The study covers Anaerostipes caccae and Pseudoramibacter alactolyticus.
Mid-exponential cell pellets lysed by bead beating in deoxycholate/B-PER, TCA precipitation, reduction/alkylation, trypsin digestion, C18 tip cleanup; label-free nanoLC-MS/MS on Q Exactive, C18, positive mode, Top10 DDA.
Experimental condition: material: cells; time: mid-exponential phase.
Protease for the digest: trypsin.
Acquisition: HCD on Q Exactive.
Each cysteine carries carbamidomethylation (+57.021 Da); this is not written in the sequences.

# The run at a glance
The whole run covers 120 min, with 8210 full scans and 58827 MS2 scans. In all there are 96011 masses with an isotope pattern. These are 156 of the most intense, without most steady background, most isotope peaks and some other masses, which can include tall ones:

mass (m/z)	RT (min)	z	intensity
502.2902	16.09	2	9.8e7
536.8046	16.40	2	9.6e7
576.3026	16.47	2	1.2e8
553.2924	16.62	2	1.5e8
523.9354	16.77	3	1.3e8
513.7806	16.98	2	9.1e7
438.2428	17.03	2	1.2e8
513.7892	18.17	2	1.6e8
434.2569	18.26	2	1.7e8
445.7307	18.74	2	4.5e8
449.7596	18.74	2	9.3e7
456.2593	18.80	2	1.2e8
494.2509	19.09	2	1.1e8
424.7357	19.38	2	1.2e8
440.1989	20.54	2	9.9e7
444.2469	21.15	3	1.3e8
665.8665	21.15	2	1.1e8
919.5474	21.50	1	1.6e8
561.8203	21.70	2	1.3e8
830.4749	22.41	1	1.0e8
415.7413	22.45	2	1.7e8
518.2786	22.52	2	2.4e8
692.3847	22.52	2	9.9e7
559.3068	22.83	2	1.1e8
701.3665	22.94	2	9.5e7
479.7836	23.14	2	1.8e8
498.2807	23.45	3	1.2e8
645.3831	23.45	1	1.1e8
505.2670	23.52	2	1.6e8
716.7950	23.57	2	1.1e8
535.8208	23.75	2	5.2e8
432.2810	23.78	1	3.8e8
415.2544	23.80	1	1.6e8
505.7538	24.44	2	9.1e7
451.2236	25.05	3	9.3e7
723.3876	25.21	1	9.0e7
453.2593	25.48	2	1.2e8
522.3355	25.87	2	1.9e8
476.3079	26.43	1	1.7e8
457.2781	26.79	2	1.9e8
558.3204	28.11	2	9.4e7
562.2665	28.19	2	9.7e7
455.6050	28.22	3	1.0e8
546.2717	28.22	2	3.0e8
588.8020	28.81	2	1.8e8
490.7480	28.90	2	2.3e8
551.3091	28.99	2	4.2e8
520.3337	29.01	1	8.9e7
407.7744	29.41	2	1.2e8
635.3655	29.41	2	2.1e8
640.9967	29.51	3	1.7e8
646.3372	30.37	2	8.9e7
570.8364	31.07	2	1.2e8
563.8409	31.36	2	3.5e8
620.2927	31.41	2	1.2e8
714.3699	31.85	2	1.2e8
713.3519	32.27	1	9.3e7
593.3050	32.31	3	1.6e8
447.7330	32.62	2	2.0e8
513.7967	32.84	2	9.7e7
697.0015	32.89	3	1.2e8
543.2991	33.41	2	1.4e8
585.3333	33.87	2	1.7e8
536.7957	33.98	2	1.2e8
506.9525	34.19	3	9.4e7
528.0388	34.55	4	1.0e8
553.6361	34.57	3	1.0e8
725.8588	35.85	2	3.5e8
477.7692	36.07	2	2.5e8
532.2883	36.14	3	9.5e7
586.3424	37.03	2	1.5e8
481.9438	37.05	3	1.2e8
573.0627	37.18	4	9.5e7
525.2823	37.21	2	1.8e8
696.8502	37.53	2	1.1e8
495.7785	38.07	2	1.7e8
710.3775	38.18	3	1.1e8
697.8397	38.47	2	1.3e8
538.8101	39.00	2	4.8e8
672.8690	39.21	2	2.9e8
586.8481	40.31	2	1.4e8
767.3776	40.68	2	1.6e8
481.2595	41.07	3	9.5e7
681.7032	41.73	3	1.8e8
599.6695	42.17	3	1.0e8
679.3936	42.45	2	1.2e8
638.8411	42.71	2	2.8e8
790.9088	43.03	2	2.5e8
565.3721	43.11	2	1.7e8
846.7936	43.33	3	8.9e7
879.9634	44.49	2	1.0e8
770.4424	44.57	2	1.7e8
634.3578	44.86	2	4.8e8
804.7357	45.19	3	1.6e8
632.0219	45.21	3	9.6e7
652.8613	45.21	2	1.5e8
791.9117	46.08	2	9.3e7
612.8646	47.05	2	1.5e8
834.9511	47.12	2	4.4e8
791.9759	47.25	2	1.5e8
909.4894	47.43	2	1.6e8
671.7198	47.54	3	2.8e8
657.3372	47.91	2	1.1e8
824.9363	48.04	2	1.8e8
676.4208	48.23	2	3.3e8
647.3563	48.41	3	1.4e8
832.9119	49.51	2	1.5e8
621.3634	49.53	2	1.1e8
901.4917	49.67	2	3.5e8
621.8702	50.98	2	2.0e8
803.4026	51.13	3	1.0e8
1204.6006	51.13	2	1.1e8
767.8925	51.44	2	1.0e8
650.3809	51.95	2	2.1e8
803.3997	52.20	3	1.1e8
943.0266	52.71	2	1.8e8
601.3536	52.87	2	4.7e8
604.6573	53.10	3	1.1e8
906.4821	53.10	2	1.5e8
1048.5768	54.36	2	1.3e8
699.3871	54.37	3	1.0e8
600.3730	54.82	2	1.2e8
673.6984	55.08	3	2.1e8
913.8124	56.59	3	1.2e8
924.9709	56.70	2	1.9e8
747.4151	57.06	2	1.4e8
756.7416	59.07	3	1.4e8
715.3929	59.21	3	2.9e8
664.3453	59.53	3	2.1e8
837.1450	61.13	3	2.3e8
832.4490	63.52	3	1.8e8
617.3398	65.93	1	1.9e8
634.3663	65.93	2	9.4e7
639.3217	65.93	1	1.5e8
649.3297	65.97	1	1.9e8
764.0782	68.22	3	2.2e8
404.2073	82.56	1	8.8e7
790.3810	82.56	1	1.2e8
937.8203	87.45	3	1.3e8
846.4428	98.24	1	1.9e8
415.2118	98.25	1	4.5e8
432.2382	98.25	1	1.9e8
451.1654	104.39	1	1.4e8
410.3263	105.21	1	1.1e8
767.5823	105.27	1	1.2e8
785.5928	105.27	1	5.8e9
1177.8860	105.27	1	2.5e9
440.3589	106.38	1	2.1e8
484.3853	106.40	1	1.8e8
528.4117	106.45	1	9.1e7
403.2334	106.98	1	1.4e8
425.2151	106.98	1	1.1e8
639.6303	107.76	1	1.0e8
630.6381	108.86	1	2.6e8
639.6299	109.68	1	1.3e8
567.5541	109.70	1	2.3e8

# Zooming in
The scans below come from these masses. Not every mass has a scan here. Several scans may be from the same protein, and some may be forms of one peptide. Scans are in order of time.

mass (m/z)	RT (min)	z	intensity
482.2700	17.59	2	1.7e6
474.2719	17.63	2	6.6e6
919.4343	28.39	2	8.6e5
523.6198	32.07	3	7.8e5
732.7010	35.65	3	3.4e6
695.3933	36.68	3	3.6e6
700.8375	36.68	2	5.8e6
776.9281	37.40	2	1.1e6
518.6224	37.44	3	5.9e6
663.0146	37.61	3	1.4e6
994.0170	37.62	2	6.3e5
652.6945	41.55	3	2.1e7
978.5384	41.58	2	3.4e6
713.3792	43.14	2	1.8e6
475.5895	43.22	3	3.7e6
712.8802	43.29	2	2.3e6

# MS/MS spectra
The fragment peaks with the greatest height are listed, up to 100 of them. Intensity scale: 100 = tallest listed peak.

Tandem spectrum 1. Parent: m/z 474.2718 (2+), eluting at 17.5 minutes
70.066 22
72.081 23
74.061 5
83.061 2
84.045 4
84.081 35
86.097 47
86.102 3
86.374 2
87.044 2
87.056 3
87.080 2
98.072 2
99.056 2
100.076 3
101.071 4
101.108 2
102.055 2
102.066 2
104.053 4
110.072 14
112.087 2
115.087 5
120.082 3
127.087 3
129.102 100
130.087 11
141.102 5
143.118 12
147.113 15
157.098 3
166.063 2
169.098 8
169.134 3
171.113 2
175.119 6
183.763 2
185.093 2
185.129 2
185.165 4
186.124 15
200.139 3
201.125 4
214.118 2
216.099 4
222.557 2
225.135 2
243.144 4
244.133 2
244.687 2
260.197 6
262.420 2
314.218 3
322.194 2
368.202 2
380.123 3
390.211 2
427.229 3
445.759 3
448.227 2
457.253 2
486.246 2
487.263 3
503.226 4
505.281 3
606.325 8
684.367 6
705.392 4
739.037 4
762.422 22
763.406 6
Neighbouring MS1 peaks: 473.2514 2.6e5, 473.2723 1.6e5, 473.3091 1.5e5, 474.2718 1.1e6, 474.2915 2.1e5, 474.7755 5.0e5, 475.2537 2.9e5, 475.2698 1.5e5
ID: GKGVTNMLK (high)
Matched peaks:
mz,ion
147.113,y1
260.197,y2
505.281,y4
606.325,y5
705.392,y6
762.422,y7
445.759,y8(2+)
186.124,b2
243.144,b3
129.102,y1-H2O
130.087,y1-NH3
169.098,b2-NH3
225.135,b3-H2O
72.081,immonium V
74.061,immonium T
84.081,immonium K-NH3
86.097,immonium L/I
87.056,immonium N
101.108,immonium K
104.053,immonium M

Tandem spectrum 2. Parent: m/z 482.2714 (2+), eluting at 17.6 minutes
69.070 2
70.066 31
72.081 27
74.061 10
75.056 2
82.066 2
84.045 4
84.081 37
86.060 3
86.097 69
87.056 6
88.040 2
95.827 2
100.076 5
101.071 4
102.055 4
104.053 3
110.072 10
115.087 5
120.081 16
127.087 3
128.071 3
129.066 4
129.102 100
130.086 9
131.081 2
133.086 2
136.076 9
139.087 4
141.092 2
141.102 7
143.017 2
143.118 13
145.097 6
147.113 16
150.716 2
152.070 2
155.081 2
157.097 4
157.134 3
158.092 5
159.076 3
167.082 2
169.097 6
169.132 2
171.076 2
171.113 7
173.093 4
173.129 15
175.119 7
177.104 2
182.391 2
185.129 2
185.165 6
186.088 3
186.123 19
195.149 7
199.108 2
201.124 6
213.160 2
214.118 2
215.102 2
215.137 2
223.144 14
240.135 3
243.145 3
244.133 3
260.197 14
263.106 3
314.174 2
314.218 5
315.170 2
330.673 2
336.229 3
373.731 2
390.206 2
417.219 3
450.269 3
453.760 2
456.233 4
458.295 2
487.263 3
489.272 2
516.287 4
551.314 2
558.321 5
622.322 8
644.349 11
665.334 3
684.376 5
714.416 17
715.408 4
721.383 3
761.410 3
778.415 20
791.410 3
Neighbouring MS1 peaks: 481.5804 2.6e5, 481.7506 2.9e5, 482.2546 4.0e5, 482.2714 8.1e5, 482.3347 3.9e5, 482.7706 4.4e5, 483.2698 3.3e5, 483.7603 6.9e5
Against scan 1, this peptide measures about 16.00 Da heavier. The peaks in common include that scan's b2, b3, y1 and y2. Shifted by that mass, divided by the ion's charge: that scan's y5 to 622.322, y6 to 721.383, y7 to 778.415, y8(2+) to 453.760.
ID: GKGVTNM[+15.9949]LK (high)
Matched peaks:
mz,ion
147.113,y1
260.197,y2
622.322,y5
721.383,y6
778.415,y7
453.760,y8(2+)
186.123,b2
243.145,b3
129.102,y1-H2O
130.086,y1-NH3
390.206,y3-NH3
558.321,y5-CH4SO
714.416,y7-CH4SO
169.097,b2-NH3
450.269,parent-CH4SO(2+)
72.081,immonium V
74.061,immonium T
84.081,immonium K-NH3
86.097,immonium L/I
87.056,immonium N
104.053,immonium M

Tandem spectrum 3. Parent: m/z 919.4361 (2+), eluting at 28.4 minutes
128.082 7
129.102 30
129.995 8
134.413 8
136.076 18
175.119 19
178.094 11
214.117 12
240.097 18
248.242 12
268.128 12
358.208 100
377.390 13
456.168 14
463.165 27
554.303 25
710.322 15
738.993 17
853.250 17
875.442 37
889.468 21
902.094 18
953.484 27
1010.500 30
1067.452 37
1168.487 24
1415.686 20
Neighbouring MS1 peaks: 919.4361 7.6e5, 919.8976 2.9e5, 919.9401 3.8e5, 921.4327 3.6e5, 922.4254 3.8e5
ID: AKDIELTPMEEDYQR (fairly high)
Matched peaks:
mz,ion
175.119,y1
710.322,y5
1067.452,y8
1168.487,y9
136.076,immonium Y

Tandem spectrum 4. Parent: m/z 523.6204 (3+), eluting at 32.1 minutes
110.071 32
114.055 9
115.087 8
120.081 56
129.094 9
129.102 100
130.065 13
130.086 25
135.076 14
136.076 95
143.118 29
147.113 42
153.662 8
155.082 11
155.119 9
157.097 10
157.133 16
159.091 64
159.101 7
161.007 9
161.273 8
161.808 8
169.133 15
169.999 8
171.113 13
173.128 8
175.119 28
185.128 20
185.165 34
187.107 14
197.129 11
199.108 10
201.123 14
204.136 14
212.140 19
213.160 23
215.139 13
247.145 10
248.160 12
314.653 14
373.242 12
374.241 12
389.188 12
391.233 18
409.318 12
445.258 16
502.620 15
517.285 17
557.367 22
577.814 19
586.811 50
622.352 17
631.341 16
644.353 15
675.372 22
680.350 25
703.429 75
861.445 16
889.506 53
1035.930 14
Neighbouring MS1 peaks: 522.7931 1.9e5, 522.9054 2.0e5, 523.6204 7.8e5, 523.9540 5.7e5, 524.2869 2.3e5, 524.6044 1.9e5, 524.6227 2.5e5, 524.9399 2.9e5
ID: KM[+15.9949]QLYWGVRPFK (fairly high)
Matched peaks:
mz,ion
147.113,y1
391.233,y3
703.429,y6
889.506,y7
445.258,y7(2+)
517.285,b4
680.350,b5
129.102,y1-H2O
130.086,y1-NH3
212.140,b2-CH4SO
389.188,int M[+15.9949]QL
120.081,immonium F
136.076,immonium Y
159.091,immonium W

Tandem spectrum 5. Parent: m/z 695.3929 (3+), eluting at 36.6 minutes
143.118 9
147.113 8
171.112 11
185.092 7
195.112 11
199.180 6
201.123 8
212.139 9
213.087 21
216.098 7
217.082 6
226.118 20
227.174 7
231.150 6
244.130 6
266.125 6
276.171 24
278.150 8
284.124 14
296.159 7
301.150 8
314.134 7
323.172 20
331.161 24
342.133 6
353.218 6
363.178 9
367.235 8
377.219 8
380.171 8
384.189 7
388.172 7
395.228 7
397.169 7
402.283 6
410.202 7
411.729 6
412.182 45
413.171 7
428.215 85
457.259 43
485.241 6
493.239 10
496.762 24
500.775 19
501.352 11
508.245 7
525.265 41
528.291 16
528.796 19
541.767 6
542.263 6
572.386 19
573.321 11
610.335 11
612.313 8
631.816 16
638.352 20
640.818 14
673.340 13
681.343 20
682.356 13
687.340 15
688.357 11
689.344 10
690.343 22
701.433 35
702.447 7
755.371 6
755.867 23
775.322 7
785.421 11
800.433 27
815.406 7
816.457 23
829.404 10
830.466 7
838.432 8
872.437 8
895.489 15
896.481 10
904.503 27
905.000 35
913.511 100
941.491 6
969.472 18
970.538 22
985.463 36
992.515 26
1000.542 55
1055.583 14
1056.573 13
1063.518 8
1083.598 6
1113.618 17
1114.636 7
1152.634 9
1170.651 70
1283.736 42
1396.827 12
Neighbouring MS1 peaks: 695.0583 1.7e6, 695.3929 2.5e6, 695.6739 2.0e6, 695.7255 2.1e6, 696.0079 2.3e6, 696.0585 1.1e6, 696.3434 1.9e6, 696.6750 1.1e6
ID: FKPDAQIIGLSPDEAVVRK at M+1 (high)
Matched peaks:
mz,ion
147.113,y1
402.283,y3
501.352,y4
572.386,y5
701.433,y6
816.457,y7
1000.542,y9
500.775,y9(2+)
1113.618,y10
1283.736,y12
1396.827,y13
904.503,y17(2+)
276.171,b2
687.340,b6
800.433,b7
913.511,b8
457.259,b8(2+)
970.538,b9
1170.651,b11
542.263,b5-NH3
895.489,b8-H2O
896.481,b8-NH3
1152.634,b11-H2O
284.124,int PDA
342.133,int PDE
412.182,int PDAQ
428.215,int DAQI
525.265,int PDAQI
638.352,int PDAQII
905.000,y17(2+) M+1

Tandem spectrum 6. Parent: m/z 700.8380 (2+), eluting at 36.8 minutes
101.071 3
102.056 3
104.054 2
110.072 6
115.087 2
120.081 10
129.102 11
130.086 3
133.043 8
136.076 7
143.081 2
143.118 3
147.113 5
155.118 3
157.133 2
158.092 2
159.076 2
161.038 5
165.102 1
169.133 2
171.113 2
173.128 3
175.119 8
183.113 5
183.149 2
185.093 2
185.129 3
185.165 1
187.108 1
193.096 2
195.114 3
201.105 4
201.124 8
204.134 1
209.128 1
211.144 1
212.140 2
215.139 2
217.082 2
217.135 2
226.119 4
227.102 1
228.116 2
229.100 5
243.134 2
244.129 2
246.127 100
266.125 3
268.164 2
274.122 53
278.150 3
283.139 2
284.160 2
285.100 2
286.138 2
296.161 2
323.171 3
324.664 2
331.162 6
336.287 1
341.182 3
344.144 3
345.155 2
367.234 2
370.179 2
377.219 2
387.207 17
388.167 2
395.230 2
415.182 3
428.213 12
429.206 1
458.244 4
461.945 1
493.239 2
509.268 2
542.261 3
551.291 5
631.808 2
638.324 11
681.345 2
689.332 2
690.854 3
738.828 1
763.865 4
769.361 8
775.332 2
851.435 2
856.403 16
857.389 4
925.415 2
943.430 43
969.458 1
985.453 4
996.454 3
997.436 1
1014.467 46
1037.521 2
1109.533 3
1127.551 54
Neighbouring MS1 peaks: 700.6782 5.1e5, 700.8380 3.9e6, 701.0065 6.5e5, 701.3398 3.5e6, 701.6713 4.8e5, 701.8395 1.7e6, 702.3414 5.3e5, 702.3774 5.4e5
ID: CILASSMSGFTAR (high)
Matched peaks:
mz,ion
175.119,y1
551.291,y5
638.324,y6
769.361,y7
856.403,y8
943.430,y9
1014.467,y10
1127.551,y11
274.122,b2
387.207,b3
458.244,b4
158.092,y1-NH3
925.415,y9-H2O
996.454,y10-H2O
997.436,y10-NH3
1109.533,y11-H2O
133.043,a1
246.127,a2
157.133,int LA-CO
159.076,int AS
185.129,int LA
104.054,immonium M
120.081,immonium F

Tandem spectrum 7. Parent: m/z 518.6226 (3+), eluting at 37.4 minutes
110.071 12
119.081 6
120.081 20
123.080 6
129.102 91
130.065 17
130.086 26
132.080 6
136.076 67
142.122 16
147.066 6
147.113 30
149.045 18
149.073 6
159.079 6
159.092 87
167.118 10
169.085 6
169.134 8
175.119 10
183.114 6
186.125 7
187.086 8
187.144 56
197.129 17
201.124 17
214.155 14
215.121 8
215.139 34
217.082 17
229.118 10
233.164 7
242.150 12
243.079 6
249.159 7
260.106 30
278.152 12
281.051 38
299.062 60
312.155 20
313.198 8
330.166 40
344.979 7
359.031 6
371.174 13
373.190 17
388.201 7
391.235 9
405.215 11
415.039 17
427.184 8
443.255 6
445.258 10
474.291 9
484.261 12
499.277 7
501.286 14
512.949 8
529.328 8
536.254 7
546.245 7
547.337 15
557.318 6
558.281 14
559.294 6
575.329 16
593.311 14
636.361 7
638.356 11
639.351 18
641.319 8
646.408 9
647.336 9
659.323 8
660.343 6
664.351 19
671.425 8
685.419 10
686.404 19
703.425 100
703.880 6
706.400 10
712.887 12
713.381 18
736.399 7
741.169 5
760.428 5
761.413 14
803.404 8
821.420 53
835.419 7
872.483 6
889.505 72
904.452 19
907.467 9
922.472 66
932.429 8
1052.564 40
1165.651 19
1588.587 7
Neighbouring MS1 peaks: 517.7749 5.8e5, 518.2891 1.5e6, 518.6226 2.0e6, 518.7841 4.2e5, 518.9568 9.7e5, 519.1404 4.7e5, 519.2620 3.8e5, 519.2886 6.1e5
ID: KMQLYWGVRPFK at M+1 (high)
Matched peaks:
mz,ion
147.113,y1
391.235,y3
547.337,y4
646.408,y5
703.425,y6
889.505,y7
445.258,y7(2+)
1052.564,y8
1165.651,y9
712.887,y11(2+)
388.201,b3
501.286,b4
664.351,b5
703.880,b11(2+)
129.102,y1-H2O
130.086,y1-NH3
529.328,y4-H2O
686.404,y6-NH3
872.483,y7-NH3
371.174,b3-NH3
484.261,b4-NH3
313.198,int GVR
373.190,int MQL
405.215,int QLY
499.277,int WGVR
536.254,int MQLY
120.081,immonium F
136.076,immonium Y
159.092,immonium W

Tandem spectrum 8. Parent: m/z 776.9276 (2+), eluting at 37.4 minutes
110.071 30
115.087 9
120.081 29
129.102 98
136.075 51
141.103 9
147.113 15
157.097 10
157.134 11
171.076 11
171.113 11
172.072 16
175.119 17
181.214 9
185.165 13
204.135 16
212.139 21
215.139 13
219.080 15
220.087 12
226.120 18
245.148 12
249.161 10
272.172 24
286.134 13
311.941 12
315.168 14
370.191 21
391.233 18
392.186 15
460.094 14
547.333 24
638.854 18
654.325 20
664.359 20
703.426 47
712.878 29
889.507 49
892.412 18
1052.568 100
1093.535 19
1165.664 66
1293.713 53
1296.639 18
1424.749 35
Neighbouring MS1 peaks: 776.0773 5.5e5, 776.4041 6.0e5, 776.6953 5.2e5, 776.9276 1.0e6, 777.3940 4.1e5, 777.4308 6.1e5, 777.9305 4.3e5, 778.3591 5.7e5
Compared with scan 4, this peptide measures about 16.00 Da lighter. Shared peaks include that scan's y1, y3, y6 and y7.
ID: KMQLYWGVRPFK (high)
Matched peaks:
mz,ion
147.113,y1
391.233,y3
547.333,y4
703.426,y6
889.507,y7
1052.568,y8
1165.664,y9
1293.713,y10
1424.749,y11
712.878,y11(2+)
129.102,y1-H2O
370.191,b3-H2O
157.097,int GV
120.081,immonium F
136.075,immonium Y

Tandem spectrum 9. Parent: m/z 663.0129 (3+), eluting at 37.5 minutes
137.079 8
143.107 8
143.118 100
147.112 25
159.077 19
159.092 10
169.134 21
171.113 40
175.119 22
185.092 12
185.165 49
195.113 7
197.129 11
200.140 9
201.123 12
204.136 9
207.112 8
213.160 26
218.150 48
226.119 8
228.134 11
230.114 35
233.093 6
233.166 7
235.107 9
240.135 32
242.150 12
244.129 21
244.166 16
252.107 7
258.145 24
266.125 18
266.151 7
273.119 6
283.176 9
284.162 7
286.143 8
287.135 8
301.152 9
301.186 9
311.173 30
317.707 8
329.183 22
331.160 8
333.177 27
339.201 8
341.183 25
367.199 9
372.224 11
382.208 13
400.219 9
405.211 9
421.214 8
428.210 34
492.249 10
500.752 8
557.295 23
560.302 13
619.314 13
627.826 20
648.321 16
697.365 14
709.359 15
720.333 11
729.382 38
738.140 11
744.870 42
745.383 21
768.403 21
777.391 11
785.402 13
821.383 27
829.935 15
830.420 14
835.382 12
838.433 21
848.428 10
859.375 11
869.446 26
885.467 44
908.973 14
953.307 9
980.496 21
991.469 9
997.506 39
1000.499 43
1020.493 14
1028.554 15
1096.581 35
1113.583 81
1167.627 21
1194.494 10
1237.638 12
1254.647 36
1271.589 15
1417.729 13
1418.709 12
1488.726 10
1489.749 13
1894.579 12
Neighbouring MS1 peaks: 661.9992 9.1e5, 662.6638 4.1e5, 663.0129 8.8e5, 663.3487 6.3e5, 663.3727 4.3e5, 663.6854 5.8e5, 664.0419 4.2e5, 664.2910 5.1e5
ID: GISAAVAYSAVQTAHNIN[+0.9840]AK (high)
Matched peaks:
mz,ion
147.112,y1
218.150,y2
333.177,y3
560.302,y5
697.365,y6
768.403,y7
869.446,y8
997.506,y9
1096.581,y10
1167.627,y11
1254.647,y12
627.826,y12(2+)
1417.729,y13
709.359,y13(2+)
744.870,y14(2+)
829.935,y16(2+)
908.973,y18(2+)
171.113,b2
258.145,b3
329.183,b4
400.219,b5
200.140,y2-H2O
201.123,y2-NH3
619.314,y12-NH3(2+)
785.402,y15-H2O(2+)
240.135,b3-H2O
311.173,b4-H2O
382.208,b5-H2O
143.118,a2
301.186,a4
372.224,a5
159.077,int SA
207.112,int AY-CO
228.134,int VQ
230.114,int QT
235.107,int AY
242.150,int AAV
301.152,int QTA
405.211,int AVAY

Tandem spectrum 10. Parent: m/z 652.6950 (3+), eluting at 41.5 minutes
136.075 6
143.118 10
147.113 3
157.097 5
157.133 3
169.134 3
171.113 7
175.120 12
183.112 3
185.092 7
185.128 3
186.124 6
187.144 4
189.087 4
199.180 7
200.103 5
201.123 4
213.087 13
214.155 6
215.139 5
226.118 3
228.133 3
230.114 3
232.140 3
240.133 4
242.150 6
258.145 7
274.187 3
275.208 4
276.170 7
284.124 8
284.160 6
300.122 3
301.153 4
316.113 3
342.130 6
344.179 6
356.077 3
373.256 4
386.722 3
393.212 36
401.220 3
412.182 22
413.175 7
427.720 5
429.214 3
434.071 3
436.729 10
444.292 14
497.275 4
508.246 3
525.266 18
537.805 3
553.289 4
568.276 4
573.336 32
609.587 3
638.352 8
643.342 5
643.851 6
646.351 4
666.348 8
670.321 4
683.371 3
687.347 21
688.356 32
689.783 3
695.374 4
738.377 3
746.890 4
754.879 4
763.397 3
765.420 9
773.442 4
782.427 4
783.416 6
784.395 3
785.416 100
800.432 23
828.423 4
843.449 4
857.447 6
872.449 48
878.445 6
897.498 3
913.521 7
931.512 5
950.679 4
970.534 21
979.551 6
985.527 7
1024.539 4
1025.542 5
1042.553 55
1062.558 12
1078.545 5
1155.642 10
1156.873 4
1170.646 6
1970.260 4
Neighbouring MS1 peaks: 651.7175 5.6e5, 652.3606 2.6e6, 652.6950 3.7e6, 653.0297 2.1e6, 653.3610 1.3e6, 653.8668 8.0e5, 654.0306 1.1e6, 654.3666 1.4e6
ID: FKPDAQIIGLSPDEAVVR at M+1 (high)
Matched peaks:
mz,ion
175.120,y1
274.187,y2
373.256,y3
444.292,y4
573.336,y5
688.356,y6
785.416,y7
393.212,y7(2+)
872.449,y8
436.729,y8(2+)
985.527,y9
1042.553,y10
1155.642,y11
276.170,b2
687.347,b6
344.179,b6(2+)
800.432,b7
913.521,b8
970.534,b9
1170.646,b11
427.720,y8-H2O(2+)
1024.539,y10-H2O
1025.542,y10-NH3
670.321,b6-NH3
782.427,b7-H2O
646.351,parent-H2O(3+)
143.118,int IG-CO
157.097,int SP-CO
171.113,int IG
183.112,int LS-H2O
185.092,int SP
200.103,int AQ
201.123,int LS
213.087,int PD
214.155,int QI-CO
240.133,int GLS-H2O
242.150,int QI
258.145,int GLS
284.124,int PDA
300.122,int SPD
316.113,int DEA
342.130,int PDE
412.182,int PDAQ
525.266,int PDAQI
638.352,int PDAQII

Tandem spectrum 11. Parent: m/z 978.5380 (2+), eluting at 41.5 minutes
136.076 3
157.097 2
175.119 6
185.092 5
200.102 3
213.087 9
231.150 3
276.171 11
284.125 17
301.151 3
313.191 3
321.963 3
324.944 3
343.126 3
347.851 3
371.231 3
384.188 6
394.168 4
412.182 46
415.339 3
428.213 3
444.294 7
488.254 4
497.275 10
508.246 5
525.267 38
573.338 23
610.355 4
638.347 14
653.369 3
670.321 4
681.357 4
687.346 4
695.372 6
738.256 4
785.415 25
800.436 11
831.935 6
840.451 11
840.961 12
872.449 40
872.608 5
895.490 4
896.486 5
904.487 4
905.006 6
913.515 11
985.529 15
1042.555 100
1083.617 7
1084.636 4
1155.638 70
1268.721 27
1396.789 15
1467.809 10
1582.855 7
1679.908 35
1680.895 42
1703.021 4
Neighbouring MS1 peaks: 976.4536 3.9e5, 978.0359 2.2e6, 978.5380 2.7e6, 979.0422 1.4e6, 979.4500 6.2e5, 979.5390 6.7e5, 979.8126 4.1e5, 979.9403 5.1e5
ID: FKPDAQIIGLSPDEAVVR at M+1 (high)
Matched peaks:
mz,ion
175.119,y1
444.294,y4
573.338,y5
785.415,y7
872.449,y8
985.529,y9
1042.555,y10
1155.638,y11
1268.721,y12
1396.789,y13
1467.809,y14
1582.855,y15
1679.908,y16
840.451,y16(2+)
276.171,b2
488.254,b4
687.346,b6
800.436,b7
913.515,b8
1083.617,b10
831.935,y16-NH3(2+)
670.321,b6-NH3
896.486,b8-NH3
157.097,int SP-CO
185.092,int SP
200.102,int AQ
213.087,int PD
284.125,int PDA
371.231,int IGLS
412.182,int PDAQ
428.213,int DAQI
525.267,int PDAQI
638.347,int PDAQII
840.961,y16(2+) M+1

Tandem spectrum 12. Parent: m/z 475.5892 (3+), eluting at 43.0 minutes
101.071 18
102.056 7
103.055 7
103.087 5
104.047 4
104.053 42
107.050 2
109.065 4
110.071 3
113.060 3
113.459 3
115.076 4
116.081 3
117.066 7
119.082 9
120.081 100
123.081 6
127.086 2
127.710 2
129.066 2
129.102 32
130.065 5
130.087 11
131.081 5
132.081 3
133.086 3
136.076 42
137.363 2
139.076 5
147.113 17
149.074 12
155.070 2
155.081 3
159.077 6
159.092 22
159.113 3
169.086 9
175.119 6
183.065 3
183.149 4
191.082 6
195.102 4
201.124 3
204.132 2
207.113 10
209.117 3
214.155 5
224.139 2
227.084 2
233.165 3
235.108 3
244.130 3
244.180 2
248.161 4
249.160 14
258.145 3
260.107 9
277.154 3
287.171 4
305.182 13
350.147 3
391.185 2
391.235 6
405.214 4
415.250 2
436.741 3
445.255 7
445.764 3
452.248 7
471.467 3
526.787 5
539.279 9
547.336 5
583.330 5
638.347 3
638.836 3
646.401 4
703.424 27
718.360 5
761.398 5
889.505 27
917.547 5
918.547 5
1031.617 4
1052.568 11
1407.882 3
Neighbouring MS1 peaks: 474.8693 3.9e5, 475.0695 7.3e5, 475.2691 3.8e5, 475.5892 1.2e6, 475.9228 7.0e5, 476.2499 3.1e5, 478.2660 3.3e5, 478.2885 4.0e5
Compared with scan 8, this peptide measures about 128.09 Da lighter. Recurring here: scan 8's y1, y3, y4, y6, y7 and y8.
ID: MQLYWGVRPFK (high)
Matched peaks:
mz,ion
147.113,y1
391.235,y3
547.336,y4
646.401,y5
703.424,y6
889.505,y7
445.255,y7(2+)
1052.568,y8
526.787,y8(2+)
583.330,y9(2+)
260.107,b2
129.102,y1-H2O
130.087,y1-NH3
277.154,y2-NH3
436.741,y7-NH3(2+)
350.147,int YW
405.214,int QLY
101.071,immonium Q
104.053,immonium M
120.081,immonium F
136.076,immonium Y
159.092,immonium W

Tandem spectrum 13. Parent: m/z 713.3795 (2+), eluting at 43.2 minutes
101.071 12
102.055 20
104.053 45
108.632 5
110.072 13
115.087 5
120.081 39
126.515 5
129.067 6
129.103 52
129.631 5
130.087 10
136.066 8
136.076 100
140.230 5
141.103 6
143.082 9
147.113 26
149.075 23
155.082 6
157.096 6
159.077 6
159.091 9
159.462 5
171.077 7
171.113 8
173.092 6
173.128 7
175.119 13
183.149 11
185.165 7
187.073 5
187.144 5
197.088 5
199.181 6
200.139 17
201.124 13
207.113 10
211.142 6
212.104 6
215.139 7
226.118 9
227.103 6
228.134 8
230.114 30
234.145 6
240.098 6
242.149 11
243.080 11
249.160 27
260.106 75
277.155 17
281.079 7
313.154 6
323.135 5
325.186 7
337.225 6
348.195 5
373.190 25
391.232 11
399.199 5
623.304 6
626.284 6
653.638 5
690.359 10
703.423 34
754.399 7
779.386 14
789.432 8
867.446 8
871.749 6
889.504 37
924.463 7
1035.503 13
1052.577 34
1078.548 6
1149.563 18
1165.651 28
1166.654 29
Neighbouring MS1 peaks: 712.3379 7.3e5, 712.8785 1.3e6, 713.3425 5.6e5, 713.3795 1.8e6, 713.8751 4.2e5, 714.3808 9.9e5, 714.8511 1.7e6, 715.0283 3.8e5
ID: MQLYWGVRPFK at M+1 (high)
Matched peaks:
mz,ion
147.113,y1
391.232,y3
703.423,y6
889.504,y7
1165.651,y9
260.106,b2
373.190,b3
129.103,y1-H2O
130.087,y1-NH3
277.155,y2-NH3
243.080,b2-NH3
157.096,int GV
242.149,int QL
101.071,immonium Q
104.053,immonium M
120.081,immonium F
136.076,immonium Y
159.091,immonium W
1166.654,y9 M+1

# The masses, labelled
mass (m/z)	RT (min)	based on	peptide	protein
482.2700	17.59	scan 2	GKGVTNM[+15.9949]LK	pyk
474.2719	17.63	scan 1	GKGVTNMLK	pyk
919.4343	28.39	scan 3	AKDIELTPMEEDYQR	4Fe-4S binding domain protein (E6MIJ6)
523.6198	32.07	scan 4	KM[+15.9949]QLYWGVRPFK	pyk
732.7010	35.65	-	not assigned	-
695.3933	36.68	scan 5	FKPDAQIIGLSPDEAVVRK at M+1	pyk
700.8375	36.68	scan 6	CILASSMSGFTAR	pyk
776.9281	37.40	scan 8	KMQLYWGVRPFK	pyk
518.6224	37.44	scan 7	KMQLYWGVRPFK at M+1	pyk
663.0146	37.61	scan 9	GISAAVAYSAVQTAHNIN[+0.9840]AK	pyk
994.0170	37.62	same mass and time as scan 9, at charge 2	GISAAVAYSAVQTAHNIN[+0.9840]AK	pyk
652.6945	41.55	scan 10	FKPDAQIIGLSPDEAVVR at M+1	pyk
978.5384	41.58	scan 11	FKPDAQIIGLSPDEAVVR at M+1	pyk
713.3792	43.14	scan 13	MQLYWGVRPFK at M+1	pyk
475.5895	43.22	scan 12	MQLYWGVRPFK	pyk
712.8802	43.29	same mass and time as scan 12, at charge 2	MQLYWGVRPFK	pyk

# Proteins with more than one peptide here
- Scans 1, 2, 4, 5, 6, 7, 8, 9, 10, 11, 12 and 13: 7 peptides of Pyruvate kinase (pyk, B0M9Z8, Anaerostipes caccae). These scans cover residues 361-393, 398-427 and 469-477 of its 483 residues.